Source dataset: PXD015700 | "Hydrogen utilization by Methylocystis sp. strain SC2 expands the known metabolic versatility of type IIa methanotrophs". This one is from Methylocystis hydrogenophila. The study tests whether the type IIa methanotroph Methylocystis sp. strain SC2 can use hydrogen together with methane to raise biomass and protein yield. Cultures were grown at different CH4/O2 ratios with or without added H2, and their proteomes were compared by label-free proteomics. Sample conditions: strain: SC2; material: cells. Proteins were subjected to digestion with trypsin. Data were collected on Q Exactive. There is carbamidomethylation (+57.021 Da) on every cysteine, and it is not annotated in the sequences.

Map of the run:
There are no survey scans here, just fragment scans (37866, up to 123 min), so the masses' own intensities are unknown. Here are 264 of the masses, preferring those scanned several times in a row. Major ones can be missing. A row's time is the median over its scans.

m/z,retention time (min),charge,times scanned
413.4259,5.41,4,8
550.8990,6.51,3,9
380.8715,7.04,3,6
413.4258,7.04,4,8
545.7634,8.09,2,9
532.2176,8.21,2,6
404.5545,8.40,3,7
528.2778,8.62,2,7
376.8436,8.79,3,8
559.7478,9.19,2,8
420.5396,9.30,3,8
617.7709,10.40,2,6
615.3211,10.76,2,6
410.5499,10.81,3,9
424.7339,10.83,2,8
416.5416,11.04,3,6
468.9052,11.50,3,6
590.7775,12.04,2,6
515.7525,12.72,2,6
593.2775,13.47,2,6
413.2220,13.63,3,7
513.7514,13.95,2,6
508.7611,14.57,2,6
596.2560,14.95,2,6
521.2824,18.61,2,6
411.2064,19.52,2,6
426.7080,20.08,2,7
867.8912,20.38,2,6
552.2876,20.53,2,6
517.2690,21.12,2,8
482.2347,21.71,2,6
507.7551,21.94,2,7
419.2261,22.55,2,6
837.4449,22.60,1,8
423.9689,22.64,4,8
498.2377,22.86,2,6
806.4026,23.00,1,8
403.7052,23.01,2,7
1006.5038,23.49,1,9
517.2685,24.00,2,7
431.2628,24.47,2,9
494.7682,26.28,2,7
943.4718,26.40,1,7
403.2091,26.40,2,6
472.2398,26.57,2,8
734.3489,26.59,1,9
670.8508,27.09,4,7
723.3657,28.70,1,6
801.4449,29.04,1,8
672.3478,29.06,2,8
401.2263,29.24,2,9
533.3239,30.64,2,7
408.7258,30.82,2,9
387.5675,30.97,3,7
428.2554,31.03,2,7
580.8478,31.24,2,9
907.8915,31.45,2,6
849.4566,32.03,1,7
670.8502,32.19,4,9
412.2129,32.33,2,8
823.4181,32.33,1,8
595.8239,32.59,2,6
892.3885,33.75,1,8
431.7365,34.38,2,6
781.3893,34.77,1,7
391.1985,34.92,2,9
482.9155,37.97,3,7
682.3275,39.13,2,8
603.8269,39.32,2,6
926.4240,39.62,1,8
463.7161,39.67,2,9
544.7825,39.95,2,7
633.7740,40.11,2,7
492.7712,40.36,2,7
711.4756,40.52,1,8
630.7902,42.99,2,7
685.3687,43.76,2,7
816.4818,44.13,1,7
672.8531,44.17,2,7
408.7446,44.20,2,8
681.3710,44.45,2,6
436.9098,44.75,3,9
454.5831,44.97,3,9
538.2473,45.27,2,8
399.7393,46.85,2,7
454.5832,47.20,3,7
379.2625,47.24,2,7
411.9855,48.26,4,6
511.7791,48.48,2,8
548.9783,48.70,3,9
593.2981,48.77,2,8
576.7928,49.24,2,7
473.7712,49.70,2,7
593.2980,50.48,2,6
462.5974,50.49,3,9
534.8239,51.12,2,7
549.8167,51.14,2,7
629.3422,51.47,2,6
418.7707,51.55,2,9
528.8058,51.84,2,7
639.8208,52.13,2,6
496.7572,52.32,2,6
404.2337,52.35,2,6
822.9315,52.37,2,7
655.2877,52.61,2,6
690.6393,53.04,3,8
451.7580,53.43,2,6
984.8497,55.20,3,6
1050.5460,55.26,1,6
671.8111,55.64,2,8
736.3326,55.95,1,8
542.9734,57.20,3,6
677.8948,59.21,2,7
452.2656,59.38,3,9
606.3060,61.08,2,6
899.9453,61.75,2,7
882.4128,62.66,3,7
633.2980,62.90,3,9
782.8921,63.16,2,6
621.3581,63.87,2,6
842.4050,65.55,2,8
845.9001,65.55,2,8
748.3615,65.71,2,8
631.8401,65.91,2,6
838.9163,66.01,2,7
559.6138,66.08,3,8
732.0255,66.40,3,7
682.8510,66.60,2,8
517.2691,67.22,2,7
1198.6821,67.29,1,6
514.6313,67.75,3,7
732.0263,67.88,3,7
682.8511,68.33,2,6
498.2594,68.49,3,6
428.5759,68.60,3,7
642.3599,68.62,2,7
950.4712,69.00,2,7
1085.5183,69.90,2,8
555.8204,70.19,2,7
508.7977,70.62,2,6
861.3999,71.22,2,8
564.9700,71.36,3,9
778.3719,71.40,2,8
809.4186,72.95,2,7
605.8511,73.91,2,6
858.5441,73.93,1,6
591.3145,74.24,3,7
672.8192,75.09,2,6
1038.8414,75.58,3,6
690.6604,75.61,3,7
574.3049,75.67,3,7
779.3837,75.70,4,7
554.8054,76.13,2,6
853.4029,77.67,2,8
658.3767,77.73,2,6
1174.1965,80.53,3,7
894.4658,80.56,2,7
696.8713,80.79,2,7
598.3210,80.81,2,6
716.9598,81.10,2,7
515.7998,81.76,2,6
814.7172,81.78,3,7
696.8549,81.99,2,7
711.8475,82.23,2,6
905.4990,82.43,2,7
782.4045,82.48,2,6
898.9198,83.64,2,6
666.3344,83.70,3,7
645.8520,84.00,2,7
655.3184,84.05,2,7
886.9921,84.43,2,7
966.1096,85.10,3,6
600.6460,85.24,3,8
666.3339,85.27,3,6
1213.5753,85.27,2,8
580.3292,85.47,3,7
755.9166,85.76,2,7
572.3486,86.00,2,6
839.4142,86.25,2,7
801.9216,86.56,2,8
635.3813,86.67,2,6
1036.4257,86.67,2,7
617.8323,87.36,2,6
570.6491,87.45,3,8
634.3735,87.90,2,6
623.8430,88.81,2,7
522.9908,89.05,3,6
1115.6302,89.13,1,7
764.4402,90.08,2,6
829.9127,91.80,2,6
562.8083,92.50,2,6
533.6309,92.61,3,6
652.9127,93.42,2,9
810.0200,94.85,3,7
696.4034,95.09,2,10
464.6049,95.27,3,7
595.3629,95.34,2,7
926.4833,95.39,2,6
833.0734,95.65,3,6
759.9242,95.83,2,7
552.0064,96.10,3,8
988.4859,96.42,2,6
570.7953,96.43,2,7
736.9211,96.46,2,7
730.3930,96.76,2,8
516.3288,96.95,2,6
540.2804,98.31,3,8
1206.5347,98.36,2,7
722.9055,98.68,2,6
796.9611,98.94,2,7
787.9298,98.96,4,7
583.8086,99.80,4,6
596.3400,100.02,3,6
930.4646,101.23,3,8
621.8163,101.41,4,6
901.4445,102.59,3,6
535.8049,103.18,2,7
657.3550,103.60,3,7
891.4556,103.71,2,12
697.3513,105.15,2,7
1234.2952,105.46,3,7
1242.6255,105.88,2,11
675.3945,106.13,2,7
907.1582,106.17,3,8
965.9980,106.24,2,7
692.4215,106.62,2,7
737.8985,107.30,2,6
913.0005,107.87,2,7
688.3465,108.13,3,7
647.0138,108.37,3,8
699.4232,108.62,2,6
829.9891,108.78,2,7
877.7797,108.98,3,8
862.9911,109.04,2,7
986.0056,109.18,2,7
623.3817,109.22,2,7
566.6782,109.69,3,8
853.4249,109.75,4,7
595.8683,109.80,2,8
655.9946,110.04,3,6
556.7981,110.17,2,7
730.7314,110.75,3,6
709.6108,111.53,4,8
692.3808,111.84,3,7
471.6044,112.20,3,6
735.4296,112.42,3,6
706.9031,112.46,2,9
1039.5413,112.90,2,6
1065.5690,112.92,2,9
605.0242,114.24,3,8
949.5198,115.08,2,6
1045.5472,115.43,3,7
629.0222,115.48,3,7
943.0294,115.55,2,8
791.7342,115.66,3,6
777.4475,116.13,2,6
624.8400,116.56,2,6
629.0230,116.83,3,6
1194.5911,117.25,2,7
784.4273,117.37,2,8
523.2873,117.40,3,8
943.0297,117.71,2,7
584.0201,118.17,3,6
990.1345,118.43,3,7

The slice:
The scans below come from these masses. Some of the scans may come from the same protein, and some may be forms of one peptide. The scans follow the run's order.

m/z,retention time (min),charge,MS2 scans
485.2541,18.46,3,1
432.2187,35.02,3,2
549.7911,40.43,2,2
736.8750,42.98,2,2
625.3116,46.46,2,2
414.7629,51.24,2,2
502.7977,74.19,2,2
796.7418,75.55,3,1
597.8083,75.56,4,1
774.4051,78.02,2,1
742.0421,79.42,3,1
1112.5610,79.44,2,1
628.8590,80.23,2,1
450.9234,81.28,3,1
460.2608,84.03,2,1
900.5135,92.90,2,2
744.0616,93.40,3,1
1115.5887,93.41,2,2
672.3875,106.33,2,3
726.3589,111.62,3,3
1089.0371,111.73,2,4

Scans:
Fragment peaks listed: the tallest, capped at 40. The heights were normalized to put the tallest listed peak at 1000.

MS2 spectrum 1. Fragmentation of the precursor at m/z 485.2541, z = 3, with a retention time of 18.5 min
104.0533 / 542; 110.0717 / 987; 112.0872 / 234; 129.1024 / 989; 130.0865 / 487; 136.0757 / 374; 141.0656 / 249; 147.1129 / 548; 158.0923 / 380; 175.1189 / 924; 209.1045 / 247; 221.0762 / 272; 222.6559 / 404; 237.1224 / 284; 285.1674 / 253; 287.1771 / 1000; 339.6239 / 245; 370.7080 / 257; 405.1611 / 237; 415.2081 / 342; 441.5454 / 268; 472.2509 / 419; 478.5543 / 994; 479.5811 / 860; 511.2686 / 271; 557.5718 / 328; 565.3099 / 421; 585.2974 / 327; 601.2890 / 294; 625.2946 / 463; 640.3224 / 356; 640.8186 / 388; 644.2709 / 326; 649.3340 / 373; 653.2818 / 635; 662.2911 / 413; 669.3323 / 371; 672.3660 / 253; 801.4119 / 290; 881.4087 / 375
Suggested sequence: RQPETGPDELRR (0.99)
From: Pyrroline-5-carboxylate reductase (proC, A0ABX6EFF9, Methylocystis rosea)
Peak labels: 112.0872 -> imm R-NH3, 158.0923 -> y1-NH3, 175.1189 -> y1, 222.6559 -> y3²⁺, 285.1674 -> b2, 287.1771 -> y4²⁺, 472.2509 -> y8²⁺, 479.5811 -> parent-NH3³⁺, 585.2974 -> y10²⁺, 640.3224 -> b11²⁺, 640.8186 -> y11-NH3²⁺, 649.3340 -> y11²⁺, 669.3323 -> b6, 881.4087 -> b8

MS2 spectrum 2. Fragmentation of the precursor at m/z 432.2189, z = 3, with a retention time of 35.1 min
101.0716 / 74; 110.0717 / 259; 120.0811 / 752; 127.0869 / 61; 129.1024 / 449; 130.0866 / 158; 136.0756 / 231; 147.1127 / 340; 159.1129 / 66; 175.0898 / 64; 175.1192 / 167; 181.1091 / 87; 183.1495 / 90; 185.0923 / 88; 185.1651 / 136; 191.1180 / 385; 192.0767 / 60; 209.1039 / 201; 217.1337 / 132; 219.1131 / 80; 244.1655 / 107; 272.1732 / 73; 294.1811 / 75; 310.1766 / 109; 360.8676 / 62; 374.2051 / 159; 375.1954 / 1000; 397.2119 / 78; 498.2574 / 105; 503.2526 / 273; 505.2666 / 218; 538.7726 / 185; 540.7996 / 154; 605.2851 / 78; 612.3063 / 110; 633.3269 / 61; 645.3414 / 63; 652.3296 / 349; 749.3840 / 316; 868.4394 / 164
Suggested sequence: AFAHEQLTSYK (0.99)
From: Long-chain-fatty-acid--CoA ligase (EHO51_02030, A0A3G8M2T1, Methylocystis rosea)
Peak labels: 101.0716 -> imm Q, 110.0717 -> imm H, 120.0811 -> imm F, 129.1024 -> y1-H2O, 130.0866 -> y1-NH3, 136.0756 -> imm Y, 147.1127 -> y1, 181.1091 -> internal AH-CO, 191.1180 -> a2, 209.1039 -> internal AH, 219.1131 -> b2, 310.1766 -> y2, 397.2119 -> y3, 498.2574 -> y4, 503.2526 -> y8²⁺, 538.7726 -> y9²⁺, 612.3063 -> y10²⁺, 868.4394 -> y7

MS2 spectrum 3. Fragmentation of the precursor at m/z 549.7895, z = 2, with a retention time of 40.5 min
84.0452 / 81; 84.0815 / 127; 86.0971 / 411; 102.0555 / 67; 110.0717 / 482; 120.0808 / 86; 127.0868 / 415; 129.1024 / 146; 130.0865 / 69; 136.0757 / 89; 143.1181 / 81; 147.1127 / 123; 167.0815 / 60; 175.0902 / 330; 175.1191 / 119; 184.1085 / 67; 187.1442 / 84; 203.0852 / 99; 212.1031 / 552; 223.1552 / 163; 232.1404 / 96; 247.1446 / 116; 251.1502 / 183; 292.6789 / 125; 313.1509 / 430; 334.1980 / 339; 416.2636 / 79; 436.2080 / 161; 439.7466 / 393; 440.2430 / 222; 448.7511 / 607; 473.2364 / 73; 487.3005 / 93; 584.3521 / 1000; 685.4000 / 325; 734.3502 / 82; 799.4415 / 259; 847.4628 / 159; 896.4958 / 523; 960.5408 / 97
Suggested sequence: AMPNTPAAIGR (0.99)
From: Pyrroline-5-carboxylate reductase (proC, A0ABX6EFF9, Methylocystis rosea)
Peak labels: 86.0971 -> imm L/I, 175.0902 -> a2, 175.1191 -> y1, 184.1085 -> internal PN-CO, 203.0852 -> b2, 212.1031 -> internal PN, 232.1404 -> y2, 292.6789 -> y6²⁺, 313.1509 -> internal PNT, 334.1980 -> y7-H2O²⁺, 416.2636 -> y4, 439.7466 -> y9-H2O²⁺, 440.2430 -> y9-NH3²⁺, 448.7511 -> y9²⁺, 487.3005 -> y5, 584.3521 -> y6, 685.4000 -> y7, 799.4415 -> y8, 896.4958 -> y9

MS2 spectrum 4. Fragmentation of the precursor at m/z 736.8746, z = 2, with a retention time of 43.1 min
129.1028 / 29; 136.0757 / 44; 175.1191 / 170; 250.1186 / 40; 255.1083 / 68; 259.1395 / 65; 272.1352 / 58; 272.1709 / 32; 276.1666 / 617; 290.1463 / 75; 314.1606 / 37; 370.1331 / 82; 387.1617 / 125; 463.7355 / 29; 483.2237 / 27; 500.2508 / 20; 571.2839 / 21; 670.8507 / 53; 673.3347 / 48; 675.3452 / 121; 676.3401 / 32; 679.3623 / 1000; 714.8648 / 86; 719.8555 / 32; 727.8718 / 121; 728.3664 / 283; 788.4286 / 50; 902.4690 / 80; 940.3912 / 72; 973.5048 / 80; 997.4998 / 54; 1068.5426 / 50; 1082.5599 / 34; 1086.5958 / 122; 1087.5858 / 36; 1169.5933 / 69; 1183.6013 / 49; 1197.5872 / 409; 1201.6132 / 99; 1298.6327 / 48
Suggested sequence: no confident match

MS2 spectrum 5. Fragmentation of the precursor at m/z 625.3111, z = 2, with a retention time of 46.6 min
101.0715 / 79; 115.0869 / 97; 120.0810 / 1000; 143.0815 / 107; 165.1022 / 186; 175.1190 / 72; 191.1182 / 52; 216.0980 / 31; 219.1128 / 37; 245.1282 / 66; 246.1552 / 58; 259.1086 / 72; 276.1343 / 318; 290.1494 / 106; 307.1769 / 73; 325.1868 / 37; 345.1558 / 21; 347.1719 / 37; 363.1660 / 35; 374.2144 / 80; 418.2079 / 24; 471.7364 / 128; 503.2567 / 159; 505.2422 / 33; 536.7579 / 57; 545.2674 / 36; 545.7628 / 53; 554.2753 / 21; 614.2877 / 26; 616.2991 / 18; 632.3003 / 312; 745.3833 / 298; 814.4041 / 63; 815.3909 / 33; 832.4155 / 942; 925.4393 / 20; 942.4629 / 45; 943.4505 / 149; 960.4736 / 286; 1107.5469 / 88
Suggested sequence: AAFQSLEEQAR (0.99)
From: Polyhydroxyalkanoate synthesis repressor PhaR (phaR, A0ABX6EFH4, Methylocystis rosea)
Peak labels: 101.0715 -> imm Q, 115.0869 -> a2, 120.0810 -> imm F, 143.0815 -> b2, 175.1190 -> y1, 191.1182 -> internal AF-CO, 216.0980 -> internal QS, 219.1128 -> internal AF, 246.1552 -> y2, 276.1343 -> internal FQ, 290.1494 -> b3, 345.1558 -> internal FQS-H2O, 347.1719 -> internal AFQ, 363.1660 -> internal FQS, 374.2144 -> y3, 418.2079 -> b4, 471.7364 -> y8-H2O²⁺, 503.2567 -> y4, 505.2422 -> b5, 545.2674 -> y9-H2O²⁺, 545.7628 -> y9-NH3²⁺, 554.2753 -> y9²⁺, 614.2877 -> y5-H2O, 632.3003 -> y5, 745.3833 -> y6, 814.4041 -> y7-H2O, 815.3909 -> y7-NH3, 832.4155 -> y7, 942.4629 -> y8-H2O, 943.4505 -> y8-NH3, 960.4736 -> y8, 1107.5469 -> y9

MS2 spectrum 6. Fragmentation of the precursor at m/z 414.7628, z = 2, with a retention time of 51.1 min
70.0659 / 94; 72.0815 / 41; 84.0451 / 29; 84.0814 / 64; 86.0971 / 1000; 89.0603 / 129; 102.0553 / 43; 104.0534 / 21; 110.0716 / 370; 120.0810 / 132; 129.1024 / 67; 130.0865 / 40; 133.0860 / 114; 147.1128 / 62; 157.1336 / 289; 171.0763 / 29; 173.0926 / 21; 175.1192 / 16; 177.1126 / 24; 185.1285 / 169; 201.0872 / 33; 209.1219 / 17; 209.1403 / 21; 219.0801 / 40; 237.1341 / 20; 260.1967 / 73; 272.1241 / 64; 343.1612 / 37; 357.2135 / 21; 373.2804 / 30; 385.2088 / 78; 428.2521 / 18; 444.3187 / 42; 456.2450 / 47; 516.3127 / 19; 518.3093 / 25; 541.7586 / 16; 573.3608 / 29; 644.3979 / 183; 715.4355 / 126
Suggested sequence: unassigned

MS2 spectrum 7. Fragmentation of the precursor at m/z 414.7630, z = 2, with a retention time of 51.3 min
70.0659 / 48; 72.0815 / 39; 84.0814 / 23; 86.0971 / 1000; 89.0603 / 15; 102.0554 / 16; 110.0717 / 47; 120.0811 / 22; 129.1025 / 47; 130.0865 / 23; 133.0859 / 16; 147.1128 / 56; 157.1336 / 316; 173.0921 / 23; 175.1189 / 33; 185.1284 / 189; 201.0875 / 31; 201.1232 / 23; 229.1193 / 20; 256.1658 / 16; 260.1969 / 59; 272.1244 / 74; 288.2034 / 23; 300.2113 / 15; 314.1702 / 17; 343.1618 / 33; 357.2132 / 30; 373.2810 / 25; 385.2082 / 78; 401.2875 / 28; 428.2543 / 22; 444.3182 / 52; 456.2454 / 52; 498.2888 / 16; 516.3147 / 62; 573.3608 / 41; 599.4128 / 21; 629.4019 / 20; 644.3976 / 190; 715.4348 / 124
Suggested sequence: no reliable match

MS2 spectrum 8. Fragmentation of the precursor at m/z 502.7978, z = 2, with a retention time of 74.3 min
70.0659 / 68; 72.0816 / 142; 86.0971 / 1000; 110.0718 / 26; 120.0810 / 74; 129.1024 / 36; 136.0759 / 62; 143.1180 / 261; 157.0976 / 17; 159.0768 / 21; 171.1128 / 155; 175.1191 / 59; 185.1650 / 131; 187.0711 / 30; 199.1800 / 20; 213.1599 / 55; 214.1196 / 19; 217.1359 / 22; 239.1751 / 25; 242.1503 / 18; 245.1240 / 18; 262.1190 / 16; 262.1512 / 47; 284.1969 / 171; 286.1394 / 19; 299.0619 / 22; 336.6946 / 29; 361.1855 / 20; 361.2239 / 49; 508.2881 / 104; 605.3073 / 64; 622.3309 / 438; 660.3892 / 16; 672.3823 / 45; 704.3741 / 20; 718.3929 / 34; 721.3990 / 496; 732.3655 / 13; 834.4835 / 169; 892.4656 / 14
Suggested sequence: GLIVNFVSR (0.99)
From: Long-chain-fatty-acid--CoA ligase (EHO51_02030, A0A3G8M2T1, Methylocystis rosea)
Peak labels: 72.0816 -> imm V, 86.0971 -> imm L/I, 120.0810 -> imm F, 143.1180 -> a2, 171.1128 -> b2, 175.1191 -> y1, 185.1650 -> internal IV-CO, 213.1599 -> internal IV, 214.1196 -> internal VN, 245.1240 -> y2-NH3, 262.1190 -> internal NF, 262.1512 -> y2, 284.1969 -> b3, 361.1855 -> internal VNF, 361.2239 -> y3, 508.2881 -> y4, 605.3073 -> y5-NH3, 622.3309 -> y5, 704.3741 -> y6-NH3, 721.3990 -> y6, 834.4835 -> y7

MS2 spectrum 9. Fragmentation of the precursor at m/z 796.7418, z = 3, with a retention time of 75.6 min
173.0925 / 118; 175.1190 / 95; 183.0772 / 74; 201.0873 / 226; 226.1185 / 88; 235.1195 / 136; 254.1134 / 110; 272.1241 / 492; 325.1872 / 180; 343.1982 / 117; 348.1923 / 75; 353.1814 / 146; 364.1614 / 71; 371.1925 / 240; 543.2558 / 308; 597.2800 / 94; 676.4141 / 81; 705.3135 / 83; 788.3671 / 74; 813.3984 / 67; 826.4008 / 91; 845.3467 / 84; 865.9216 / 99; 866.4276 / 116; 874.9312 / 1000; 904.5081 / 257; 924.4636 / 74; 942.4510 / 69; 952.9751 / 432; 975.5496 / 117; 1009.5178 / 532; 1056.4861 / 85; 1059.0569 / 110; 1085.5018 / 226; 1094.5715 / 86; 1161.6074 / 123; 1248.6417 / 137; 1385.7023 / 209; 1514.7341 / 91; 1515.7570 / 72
Suggested sequence: EAAVIGVPHEHSGEAPMAFIVAR (0.99)
From: Long-chain-fatty-acid--CoA ligase (EHO51_02030, A0A3G8M2T1, Methylocystis rosea)
Peak labels: 173.0925 -> a2, 175.1190 -> y1, 183.0772 -> b2-H2O, 201.0873 -> b2, 235.1195 -> internal PH, 254.1134 -> b3-H2O, 272.1241 -> b3, 343.1982 -> a4, 353.1814 -> b4-H2O, 364.1614 -> internal PHE, 371.1925 -> b4, 676.4141 -> y6, 826.4008 -> y15²⁺, 865.9216 -> y16-H2O²⁺, 866.4276 -> y16-H2O²⁺+i, 874.9312 -> y16²⁺, 904.5081 -> y8, 924.4636 -> y17²⁺, 952.9751 -> y18²⁺, 975.5496 -> y9, 1009.5178 -> y19²⁺, 1059.0569 -> y20²⁺, 1094.5715 -> y21²⁺, 1161.6074 -> y11, 1248.6417 -> y12, 1385.7023 -> y13, 1514.7341 -> y14

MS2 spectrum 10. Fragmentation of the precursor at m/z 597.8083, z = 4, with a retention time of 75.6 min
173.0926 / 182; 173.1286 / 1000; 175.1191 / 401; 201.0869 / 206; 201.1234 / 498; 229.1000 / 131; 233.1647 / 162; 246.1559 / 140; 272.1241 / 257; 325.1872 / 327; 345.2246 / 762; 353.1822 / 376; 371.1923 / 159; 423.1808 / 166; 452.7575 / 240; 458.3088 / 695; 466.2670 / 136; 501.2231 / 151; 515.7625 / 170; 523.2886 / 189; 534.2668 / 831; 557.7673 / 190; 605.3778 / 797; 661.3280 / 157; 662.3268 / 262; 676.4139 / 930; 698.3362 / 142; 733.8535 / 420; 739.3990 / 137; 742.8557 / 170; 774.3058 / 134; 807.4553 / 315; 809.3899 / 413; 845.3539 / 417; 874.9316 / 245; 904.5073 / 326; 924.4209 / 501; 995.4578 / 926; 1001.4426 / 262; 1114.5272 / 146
Same neutral mass as scan 9, in a different charge state and at about the same time. Recurring here: that scan's b2, b3, b4, y1, y6, y8 and y16²⁺.
Suggested sequence: EAAVIGVPHEHSGEAPMAFIVAR (0.99)
From: Long-chain-fatty-acid--CoA ligase (EHO51_02030, A0A3G8M2T1, Methylocystis rosea)
Peak labels: 173.0926 -> a2, 175.1191 -> y1, 201.0869 -> b2, 229.1000 -> internal PM, 246.1559 -> y2, 272.1241 -> b3, 345.2246 -> y3, 353.1822 -> b4-H2O, 371.1923 -> b4, 452.7575 -> y8²⁺, 458.3088 -> y4, 466.2670 -> b5-H2O, 501.2231 -> internal PHEH, 523.2886 -> b6-H2O, 605.3778 -> y5, 676.4139 -> y6, 698.3362 -> b14-H2O²⁺, 733.8535 -> b15-H2O²⁺, 742.8557 -> b15²⁺, 807.4553 -> y7, 874.9316 -> y16²⁺, 904.5073 -> y8
Probably mixed in: SLADFQPFDR [z=2] - 201.1234 -> b2, 534.2668 -> y4, 662.3268 -> y5, 809.3899 -> y6, 924.4209 -> y7, 995.4578 -> y8

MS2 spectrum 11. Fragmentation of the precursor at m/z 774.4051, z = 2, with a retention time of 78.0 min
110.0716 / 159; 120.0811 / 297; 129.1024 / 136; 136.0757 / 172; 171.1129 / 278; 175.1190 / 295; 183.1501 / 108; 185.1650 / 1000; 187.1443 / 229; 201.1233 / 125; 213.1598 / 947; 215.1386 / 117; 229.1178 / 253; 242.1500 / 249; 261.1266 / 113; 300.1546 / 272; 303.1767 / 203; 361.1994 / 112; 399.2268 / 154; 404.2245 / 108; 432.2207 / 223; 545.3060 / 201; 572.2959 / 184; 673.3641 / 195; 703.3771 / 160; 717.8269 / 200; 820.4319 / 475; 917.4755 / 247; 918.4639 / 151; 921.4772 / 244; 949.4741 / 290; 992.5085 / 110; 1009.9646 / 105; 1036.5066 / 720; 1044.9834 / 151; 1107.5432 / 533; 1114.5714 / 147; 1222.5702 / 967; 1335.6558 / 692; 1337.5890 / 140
Suggested sequence: LVIDASEFQIEQR (0.99)
From: DUF3108 domain-containing protein (F7D13_14650, A0ABX6ELE9, Methylocystis rosea)
Peak labels: 120.0811 -> imm F, 175.1190 -> y1, 185.1650 -> a2, 201.1233 -> internal ID-CO, 213.1598 -> b2, 229.1178 -> internal ID, 242.1500 -> internal QI, 300.1546 -> internal IDA, 303.1767 -> y2, 399.2268 -> internal VIDA, 432.2207 -> y3, 545.3060 -> y4, 673.3641 -> y5, 820.4319 -> y6, 949.4741 -> y7, 1036.5066 -> y8, 1107.5432 -> y9, 1222.5702 -> y10, 1335.6558 -> y11

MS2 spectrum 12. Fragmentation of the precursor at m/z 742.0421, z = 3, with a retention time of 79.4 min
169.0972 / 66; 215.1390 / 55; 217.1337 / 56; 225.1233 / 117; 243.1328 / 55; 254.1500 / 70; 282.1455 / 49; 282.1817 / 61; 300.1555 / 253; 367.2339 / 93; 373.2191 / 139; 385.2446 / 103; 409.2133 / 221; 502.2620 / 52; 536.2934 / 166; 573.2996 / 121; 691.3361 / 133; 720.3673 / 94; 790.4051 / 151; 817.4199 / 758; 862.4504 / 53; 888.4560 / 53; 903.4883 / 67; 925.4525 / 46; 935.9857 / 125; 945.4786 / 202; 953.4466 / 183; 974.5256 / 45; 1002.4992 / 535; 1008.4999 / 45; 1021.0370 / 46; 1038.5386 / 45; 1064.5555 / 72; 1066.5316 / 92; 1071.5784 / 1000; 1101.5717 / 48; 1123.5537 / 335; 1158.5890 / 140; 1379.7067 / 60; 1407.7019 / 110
Suggested sequence: FRDQFTSALGVGGAPFAEPTR (0.99)
From: Polyhydroxyalkanoate synthesis repressor PhaR (phaR, A0ABX6EFH4, Methylocystis rosea)
Peak labels: 169.0972 -> internal AP, 373.2191 -> y3, 409.2133 -> y7²⁺, 502.2620 -> y4, 573.2996 -> y5, 720.3673 -> y6, 817.4199 -> y7, 888.4560 -> y8, 925.4525 -> a8, 945.4786 -> y9, 953.4466 -> b8, 1002.4992 -> y10, 1038.5386 -> a9, 1066.5316 -> b9, 1101.5717 -> y11, 1123.5537 -> b10, 1158.5890 -> y12, 1379.7067 -> a14, 1407.7019 -> b14

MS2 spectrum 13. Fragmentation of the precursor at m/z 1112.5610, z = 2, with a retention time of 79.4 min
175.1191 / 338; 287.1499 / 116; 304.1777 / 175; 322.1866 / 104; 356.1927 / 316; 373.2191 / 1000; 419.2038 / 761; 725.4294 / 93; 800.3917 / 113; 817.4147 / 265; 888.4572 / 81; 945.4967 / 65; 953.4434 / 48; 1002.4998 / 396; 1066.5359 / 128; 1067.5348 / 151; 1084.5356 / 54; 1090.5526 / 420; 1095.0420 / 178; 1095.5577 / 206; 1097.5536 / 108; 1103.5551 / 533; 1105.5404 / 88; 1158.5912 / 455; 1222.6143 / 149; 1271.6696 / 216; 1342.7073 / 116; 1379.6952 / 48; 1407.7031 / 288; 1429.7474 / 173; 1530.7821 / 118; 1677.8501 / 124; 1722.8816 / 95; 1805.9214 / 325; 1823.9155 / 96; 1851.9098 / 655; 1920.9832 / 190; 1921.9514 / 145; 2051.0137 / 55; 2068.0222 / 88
The same neutral mass as scan 12, in a different charge state and at about the same time. Shared peaks include that scan's b9, b14, y3, y7, y8, y9, y10 and y12.
Suggested sequence: FRDQFTSALGVGGAPFAEPTR (0.99)
From: Polyhydroxyalkanoate synthesis repressor PhaR (phaR, A0ABX6EFH4, Methylocystis rosea)
Peak labels: 175.1191 -> y1, 287.1499 -> b2-NH3, 304.1777 -> b2, 356.1927 -> y3-NH3, 373.2191 -> y3, 419.2038 -> b3, 800.3917 -> y7-NH3, 817.4147 -> y7, 888.4572 -> y8, 945.4967 -> y9, 953.4434 -> b8, 1002.4998 -> y10, 1066.5359 -> b9, 1067.5348 -> b9+i, 1084.5356 -> y11-NH3, 1103.5551 -> parent-H2O²⁺, 1105.5404 -> b10-H2O, 1158.5912 -> y12, 1222.6143 -> b11, 1271.6696 -> y13, 1342.7073 -> y14, 1407.7031 -> b14, 1429.7474 -> y15, 1530.7821 -> y16, 1677.8501 -> y17, 1722.8816 -> b17, 1805.9214 -> y18, 1823.9155 -> a18, 1851.9098 -> b18, 1920.9832 -> y19

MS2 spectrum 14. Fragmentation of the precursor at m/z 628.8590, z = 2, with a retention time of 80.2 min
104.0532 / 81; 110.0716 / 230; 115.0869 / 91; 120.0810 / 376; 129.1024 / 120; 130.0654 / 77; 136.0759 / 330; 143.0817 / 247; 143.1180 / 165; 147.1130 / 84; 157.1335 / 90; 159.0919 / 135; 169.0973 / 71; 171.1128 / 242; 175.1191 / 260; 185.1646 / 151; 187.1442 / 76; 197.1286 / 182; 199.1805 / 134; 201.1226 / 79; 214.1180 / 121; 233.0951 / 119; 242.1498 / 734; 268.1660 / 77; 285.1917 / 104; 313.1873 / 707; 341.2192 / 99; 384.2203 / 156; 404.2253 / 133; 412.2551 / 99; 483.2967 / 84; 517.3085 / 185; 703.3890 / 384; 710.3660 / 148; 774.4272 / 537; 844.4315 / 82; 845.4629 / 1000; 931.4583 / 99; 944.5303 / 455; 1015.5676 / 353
Suggested sequence: AAVAVAAWLQTR (0.99)
From: Long-chain-fatty-acid--CoA ligase (EHO51_02030, A0A3G8M2T1, Methylocystis rosea)
Peak labels: 115.0869 -> a2, 143.0817 -> b2, 143.1180 -> internal AV-CO, 159.0919 -> imm W, 171.1128 -> internal AV, 175.1191 -> y1, 242.1498 -> b3, 285.1917 -> a4, 313.1873 -> b4, 341.2192 -> internal AVAV, 404.2253 -> y3, 412.2551 -> b5, 483.2967 -> b6, 517.3085 -> y4, 703.3890 -> y5, 774.4272 -> y6, 845.4629 -> y7, 944.5303 -> y8, 1015.5676 -> y9

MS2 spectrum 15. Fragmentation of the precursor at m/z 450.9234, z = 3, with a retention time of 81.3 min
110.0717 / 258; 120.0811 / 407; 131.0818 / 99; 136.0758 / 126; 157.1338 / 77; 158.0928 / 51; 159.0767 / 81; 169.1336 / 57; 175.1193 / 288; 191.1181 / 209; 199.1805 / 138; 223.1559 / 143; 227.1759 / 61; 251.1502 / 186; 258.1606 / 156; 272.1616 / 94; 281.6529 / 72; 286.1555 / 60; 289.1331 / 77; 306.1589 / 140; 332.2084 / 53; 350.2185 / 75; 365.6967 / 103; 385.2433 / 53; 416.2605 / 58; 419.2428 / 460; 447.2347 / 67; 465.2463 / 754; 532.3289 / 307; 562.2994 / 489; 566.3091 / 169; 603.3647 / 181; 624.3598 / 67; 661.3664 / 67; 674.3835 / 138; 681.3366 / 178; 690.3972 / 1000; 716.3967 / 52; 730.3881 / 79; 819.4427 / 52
Suggested sequence: HIVDPVSALIMR (0.99)
From: DUF3108 domain-containing protein (F7D13_14650, A0ABX6ELE9, Methylocystis rosea)
Peak labels: 110.0717 -> imm H, 131.0818 -> internal SA-CO, 158.0928 -> y1-NH3, 159.0767 -> internal SA, 175.1193 -> y1, 199.1805 -> internal LI-CO, 223.1559 -> a2, 227.1759 -> internal LI, 251.1502 -> b2, 272.1616 -> internal SAL, 281.6529 -> b5²⁺, 289.1331 -> y2-NH3, 306.1589 -> y2, 332.2084 -> b3-H2O, 350.2185 -> b3, 365.6967 -> b7-H2O²⁺, 385.2433 -> internal SALI, 419.2428 -> y3, 447.2347 -> b4-H2O, 465.2463 -> b4, 532.3289 -> y4, 562.2994 -> b5, 603.3647 -> y5, 661.3664 -> b6, 690.3972 -> y6, 730.3881 -> b7-H2O, 819.4427 -> b8

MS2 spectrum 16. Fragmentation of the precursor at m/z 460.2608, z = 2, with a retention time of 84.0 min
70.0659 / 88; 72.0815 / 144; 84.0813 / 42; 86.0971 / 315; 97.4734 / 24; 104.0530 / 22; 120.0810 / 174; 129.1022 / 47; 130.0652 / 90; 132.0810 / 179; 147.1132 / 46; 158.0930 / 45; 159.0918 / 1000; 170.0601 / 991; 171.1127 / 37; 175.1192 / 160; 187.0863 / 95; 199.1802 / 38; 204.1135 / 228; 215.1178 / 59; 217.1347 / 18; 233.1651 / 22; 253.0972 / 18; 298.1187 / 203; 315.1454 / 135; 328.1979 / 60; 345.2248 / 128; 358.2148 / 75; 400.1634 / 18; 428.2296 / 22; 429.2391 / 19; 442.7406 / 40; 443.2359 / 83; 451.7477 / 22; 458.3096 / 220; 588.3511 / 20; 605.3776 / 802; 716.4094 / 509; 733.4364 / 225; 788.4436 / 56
Suggested sequence: WQFLGLR (0.99)
From: Ergothioneine biosynthesis protein EgtB (F7D13_13660, A0ABX6ELU2, Methylocystis rosea)
Peak labels: 86.0971 -> imm L/I, 120.0810 -> imm F, 158.0930 -> y1-NH3, 159.0918 -> imm W, 171.1127 -> internal LG, 175.1192 -> y1, 298.1187 -> b2-NH3, 315.1454 -> b2, 328.1979 -> y3-NH3, 345.2248 -> y3, 451.7477 -> parent-NH3²⁺, 458.3096 -> y4, 588.3511 -> y5-NH3, 605.3776 -> y5, 716.4094 -> y6-NH3, 733.4364 -> y6

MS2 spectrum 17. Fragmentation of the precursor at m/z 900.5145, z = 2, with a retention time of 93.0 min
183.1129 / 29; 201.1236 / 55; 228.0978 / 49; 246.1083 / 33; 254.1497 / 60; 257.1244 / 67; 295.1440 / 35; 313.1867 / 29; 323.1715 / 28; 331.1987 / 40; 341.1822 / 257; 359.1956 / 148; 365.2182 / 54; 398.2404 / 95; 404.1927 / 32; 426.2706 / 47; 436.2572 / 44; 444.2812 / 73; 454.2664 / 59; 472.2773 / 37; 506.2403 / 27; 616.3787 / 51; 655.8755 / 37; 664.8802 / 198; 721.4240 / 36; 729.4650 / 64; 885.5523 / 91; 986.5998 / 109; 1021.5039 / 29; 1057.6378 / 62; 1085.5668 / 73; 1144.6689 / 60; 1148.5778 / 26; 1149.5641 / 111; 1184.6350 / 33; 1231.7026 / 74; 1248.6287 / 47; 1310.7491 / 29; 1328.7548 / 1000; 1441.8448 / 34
Suggested sequence: none found

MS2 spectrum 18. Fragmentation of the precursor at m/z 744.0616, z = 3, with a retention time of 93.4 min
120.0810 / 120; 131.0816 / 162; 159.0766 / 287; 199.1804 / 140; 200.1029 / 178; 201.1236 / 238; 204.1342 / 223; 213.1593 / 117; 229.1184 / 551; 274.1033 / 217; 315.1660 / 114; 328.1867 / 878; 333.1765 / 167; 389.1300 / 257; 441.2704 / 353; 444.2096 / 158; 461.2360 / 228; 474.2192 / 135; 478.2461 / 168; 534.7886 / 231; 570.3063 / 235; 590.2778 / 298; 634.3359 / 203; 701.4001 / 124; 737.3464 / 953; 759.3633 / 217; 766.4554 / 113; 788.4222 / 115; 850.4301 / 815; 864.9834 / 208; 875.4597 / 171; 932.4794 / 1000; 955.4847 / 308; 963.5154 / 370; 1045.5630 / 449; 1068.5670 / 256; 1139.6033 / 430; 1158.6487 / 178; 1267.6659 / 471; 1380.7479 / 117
Suggested sequence: TGDDITRPVLAQIIFEQEGK (0.99)
From: Polyhydroxyalkanoate synthesis repressor PhaR (phaR, A0ABX6EFH4, Methylocystis rosea)
Peak labels: 120.0810 -> imm F, 131.0816 -> a2, 159.0766 -> b2, 200.1029 -> internal AQ, 204.1342 -> y2, 213.1593 -> internal VL, 274.1033 -> b3, 315.1660 -> y3-H2O, 333.1765 -> y3, 389.1300 -> b4, 444.2096 -> y4-NH3, 461.2360 -> y4, 478.2461 -> b9²⁺, 534.7886 -> b10²⁺, 570.3063 -> b11²⁺, 590.2778 -> y5, 634.3359 -> b12²⁺, 737.3464 -> y6, 759.3633 -> b7, 850.4301 -> y7, 864.9834 -> y15²⁺, 955.4847 -> b9, 963.5154 -> y8, 1068.5670 -> b10, 1139.6033 -> b11, 1267.6659 -> b12, 1380.7479 -> b13
Probably mixed in: DIVLIGSSGAELGVR [z=2] - 229.1184 -> b2, 328.1867 -> b3, 441.2704 -> b4, 788.4222 -> y8, 875.4597 -> y9, 932.4794 -> y10, 1045.5630 -> y11, 1158.6487 -> y12

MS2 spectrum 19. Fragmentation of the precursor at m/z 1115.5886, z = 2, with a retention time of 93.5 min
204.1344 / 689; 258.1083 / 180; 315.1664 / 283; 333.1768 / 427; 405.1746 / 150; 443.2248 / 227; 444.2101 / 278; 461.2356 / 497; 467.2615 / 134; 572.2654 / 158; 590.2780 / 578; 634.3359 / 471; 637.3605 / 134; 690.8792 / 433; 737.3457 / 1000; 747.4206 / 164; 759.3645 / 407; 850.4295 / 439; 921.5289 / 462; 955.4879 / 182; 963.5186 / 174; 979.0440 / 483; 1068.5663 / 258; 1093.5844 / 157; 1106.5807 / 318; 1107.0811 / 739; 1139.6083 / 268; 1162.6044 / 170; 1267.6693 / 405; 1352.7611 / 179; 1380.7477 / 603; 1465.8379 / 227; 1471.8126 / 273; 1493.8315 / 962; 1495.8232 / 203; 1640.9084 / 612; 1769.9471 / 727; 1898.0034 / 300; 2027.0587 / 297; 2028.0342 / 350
The same neutral mass as scan 18, at another charge and at about the same time. Recurring here: that scan's b13, y2, y3, y4, y5, y6, y7 and y8.
Suggested sequence: TGDDITRPVLAQIIFEQEGK (0.99)
From: Polyhydroxyalkanoate synthesis repressor PhaR (phaR, A0ABX6EFH4, Methylocystis rosea)
Peak labels: 204.1344 -> y2, 258.1083 -> internal EQ, 315.1664 -> y3-H2O, 333.1768 -> y3, 405.1746 -> internal FEQ, 443.2248 -> y4-H2O, 444.2101 -> y4-NH3, 461.2356 -> y4, 572.2654 -> y5-H2O, 590.2780 -> y5, 634.3359 -> b12²⁺, 690.8792 -> b13²⁺, 737.3457 -> y6, 747.4206 -> b14²⁺, 759.3645 -> b7, 850.4295 -> y7, 921.5289 -> y16²⁺, 955.4879 -> b9, 963.5186 -> y8, 979.0440 -> y17²⁺, 1068.5663 -> b10, 1106.5807 -> parent-H2O²⁺, 1107.0811 -> parent-NH3²⁺, 1139.6083 -> b11, 1162.6044 -> y10, 1267.6693 -> b12, 1352.7611 -> a13, 1380.7477 -> b13, 1465.8379 -> a14, 1471.8126 -> y13, 1493.8315 -> b14, 1640.9084 -> b15, 1769.9471 -> b16, 1898.0034 -> b17, 2027.0587 -> b18

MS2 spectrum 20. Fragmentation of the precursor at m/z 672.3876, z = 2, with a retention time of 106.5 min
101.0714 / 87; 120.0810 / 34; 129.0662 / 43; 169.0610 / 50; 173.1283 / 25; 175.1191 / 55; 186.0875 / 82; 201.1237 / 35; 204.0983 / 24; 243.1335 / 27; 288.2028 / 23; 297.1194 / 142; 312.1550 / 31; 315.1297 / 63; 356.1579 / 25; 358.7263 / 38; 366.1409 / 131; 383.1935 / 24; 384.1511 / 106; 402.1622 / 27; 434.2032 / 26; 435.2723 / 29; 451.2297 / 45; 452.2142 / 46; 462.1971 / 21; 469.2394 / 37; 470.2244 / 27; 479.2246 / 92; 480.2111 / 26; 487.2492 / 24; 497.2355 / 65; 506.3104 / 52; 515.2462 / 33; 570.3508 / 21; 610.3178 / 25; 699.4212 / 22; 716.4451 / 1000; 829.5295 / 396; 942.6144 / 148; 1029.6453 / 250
Suggested sequence: EGQSLLPIAFLR (0.99)
From: Polyhydroxyalkanoate synthesis repressor PhaR (phaR, A0ABX6EFH4, Methylocystis rosea)
Peak labels: 101.0714 -> imm Q, 120.0810 -> imm F, 169.0610 -> b2-H2O, 173.1283 -> internal SL-CO, 175.1191 -> y1, 186.0875 -> internal GQ, 201.1237 -> internal SL, 288.2028 -> y2, 297.1194 -> b3-H2O, 315.1297 -> b3, 358.7263 -> y6²⁺, 384.1511 -> b4-H2O, 402.1622 -> b4, 435.2723 -> y3, 487.2492 -> a5, 497.2355 -> b5-H2O, 506.3104 -> y4, 515.2462 -> b5, 570.3508 -> y10-H2O²⁺, 610.3178 -> b6-H2O, 699.4212 -> y6-NH3, 716.4451 -> y6, 829.5295 -> y7, 942.6144 -> y8, 1029.6453 -> y9

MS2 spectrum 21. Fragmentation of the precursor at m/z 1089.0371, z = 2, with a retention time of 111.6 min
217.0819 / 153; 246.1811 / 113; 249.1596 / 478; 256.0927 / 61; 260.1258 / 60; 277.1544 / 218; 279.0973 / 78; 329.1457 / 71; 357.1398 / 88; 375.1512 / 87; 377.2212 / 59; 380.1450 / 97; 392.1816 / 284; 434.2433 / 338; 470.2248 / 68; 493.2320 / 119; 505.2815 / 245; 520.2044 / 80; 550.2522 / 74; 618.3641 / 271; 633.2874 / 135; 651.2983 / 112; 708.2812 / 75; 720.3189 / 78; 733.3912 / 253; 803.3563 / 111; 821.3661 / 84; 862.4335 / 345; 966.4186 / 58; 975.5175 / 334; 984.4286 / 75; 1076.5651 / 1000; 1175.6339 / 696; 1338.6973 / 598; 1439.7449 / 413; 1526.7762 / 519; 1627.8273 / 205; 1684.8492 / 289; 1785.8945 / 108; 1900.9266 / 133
Suggested sequence: LYDTGTSTYVTLEDLAGMVK (0.99)
From: Polyhydroxyalkanoate synthesis repressor PhaR (phaR, A0ABX6EFH4, Methylocystis rosea)
Peak labels: 217.0819 -> internal DT, 246.1811 -> y2, 249.1596 -> a2, 260.1258 -> internal TGT, 277.1544 -> b2, 279.0973 -> internal YD, 375.1512 -> internal DTGT, 377.2212 -> y3, 380.1450 -> internal YDT, 392.1816 -> b3, 434.2433 -> y4, 493.2320 -> b4, 505.2815 -> y5, 550.2522 -> b5, 618.3641 -> y6, 633.2874 -> b6-H2O, 651.2983 -> b6, 720.3189 -> b7-H2O, 733.3912 -> y7, 821.3661 -> b8-H2O, 862.4335 -> y8, 975.5175 -> y9, 984.4286 -> b9-H2O, 1076.5651 -> y10, 1175.6339 -> y11, 1338.6973 -> y12, 1439.7449 -> y13, 1526.7762 -> y14, 1627.8273 -> y15, 1684.8492 -> y16, 1785.8945 -> y17, 1900.9266 -> y18

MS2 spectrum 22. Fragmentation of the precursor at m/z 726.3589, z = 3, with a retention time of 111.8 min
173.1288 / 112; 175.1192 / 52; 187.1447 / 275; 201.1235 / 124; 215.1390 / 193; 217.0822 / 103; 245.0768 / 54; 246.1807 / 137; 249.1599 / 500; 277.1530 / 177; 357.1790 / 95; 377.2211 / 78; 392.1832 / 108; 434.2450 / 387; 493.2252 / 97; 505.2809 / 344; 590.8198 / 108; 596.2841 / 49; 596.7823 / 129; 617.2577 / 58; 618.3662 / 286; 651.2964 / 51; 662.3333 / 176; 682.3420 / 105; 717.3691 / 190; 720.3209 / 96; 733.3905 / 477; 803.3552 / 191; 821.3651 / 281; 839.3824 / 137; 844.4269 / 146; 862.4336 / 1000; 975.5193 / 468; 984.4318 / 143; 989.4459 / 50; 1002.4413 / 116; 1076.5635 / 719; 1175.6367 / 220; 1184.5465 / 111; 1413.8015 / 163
Same neutral mass as scan 21, in a different charge state and at about the same time. The peaks in common include scan 21's y4, y5, y6, y7, y8, y9, y10 and y11.
Suggested sequence: LYDTGTSTYVTLEDLAGMVK (0.99)
From: Polyhydroxyalkanoate synthesis repressor PhaR (phaR, A0ABX6EFH4, Methylocystis rosea)
Peak labels: 173.1288 -> internal VT-CO, 187.1447 -> internal TL-CO, 201.1235 -> internal VT, 215.1390 -> internal TL, 217.0822 -> internal DT, 245.0768 -> internal ED, 246.1807 -> y2, 249.1599 -> a2, 277.1530 -> b2, 357.1790 -> internal DLAG, 377.2211 -> y3, 392.1832 -> b3, 434.2450 -> y4, 493.2252 -> b4, 505.2809 -> y5, 618.3662 -> y6, 651.2964 -> b6, 720.3209 -> b7-H2O, 733.3905 -> y7, 821.3651 -> b8-H2O, 839.3824 -> b8, 844.4269 -> y8-H2O, 862.4336 -> y8, 975.5193 -> y9, 984.4318 -> b9-H2O, 1002.4413 -> b9, 1076.5635 -> y10, 1175.6367 -> y11, 1184.5465 -> b11-H2O

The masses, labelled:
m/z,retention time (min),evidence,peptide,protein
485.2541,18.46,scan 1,RQPETGPDELRR,proC
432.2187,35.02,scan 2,AFAHEQLTSYK,Long-chain-fatty-acid--CoA ligase (A0A3G8M2T1)
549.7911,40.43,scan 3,AMPNTPAAIGR,proC
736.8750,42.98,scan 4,unlabelled,-
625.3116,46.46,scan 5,AAFQSLEEQAR,phaR
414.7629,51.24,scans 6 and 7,unlabelled,-
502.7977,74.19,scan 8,GLIVNFVSR,Long-chain-fatty-acid--CoA ligase (A0A3G8M2T1)
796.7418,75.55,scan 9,EAAVIGVPHEHSGEAPMAFIVAR,Long-chain-fatty-acid--CoA ligase (A0A3G8M2T1)
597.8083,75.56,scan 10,EAAVIGVPHEHSGEAPMAFIVAR,Long-chain-fatty-acid--CoA ligase (A0A3G8M2T1)
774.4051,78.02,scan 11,LVIDASEFQIEQR,DUF3108 domain-containing protein (A0ABX6ELE9)
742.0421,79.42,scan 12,FRDQFTSALGVGGAPFAEPTR,phaR
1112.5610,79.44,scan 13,FRDQFTSALGVGGAPFAEPTR,phaR
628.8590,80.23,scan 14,AAVAVAAWLQTR,Long-chain-fatty-acid--CoA ligase (A0A3G8M2T1)
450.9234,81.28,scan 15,HIVDPVSALIMR,DUF3108 domain-containing protein (A0ABX6ELE9)
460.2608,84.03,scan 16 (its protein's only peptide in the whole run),WQFLGLR,Ergothioneine biosynthesis protein EgtB (A0ABX6ELU2) (rests on one peptide)
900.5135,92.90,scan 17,unlabelled,-
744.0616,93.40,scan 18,TGDDITRPVLAQIIFEQEGK,phaR
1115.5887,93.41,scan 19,TGDDITRPVLAQIIFEQEGK,phaR
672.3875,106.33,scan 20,EGQSLLPIAFLR,phaR
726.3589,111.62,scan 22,LYDTGTSTYVTLEDLAGMVK,phaR
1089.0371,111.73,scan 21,LYDTGTSTYVTLEDLAGMVK,phaR

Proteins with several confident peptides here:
- Scans 1 and 3: 2 peptides of Pyrroline-5-carboxylate reductase (proC, A0ABX6EFF9, Methylocystis rosea). These scans cover residues 118-128 and 218-229 of its 271 residues.
- Scans 2, 8, 9, 10 and 14: 4 peptides of Long-chain-fatty-acid--CoA ligase (EHO51_02030, A0A3G8M2T1, Methylocystis rosea). These scans cover residues 69-80, 171-179, 493-515 and 526-536 of its 586 residues.
- Scans 5, 12, 13, 18, 19, 20, 21 and 22: 5 peptides of Polyhydroxyalkanoate synthesis repressor PhaR (phaR, A0ABX6EFH4, Methylocystis rosea). These scans cover residues 18-37, 49-80 and 112-143 of its 208 residues.
- Scans 11 and 15: 2 peptides of DUF3108 domain-containing protein (F7D13_14650, A0ABX6ELE9, Methylocystis rosea). These scans cover residues 156-167 and 270-282 of its 288 residues.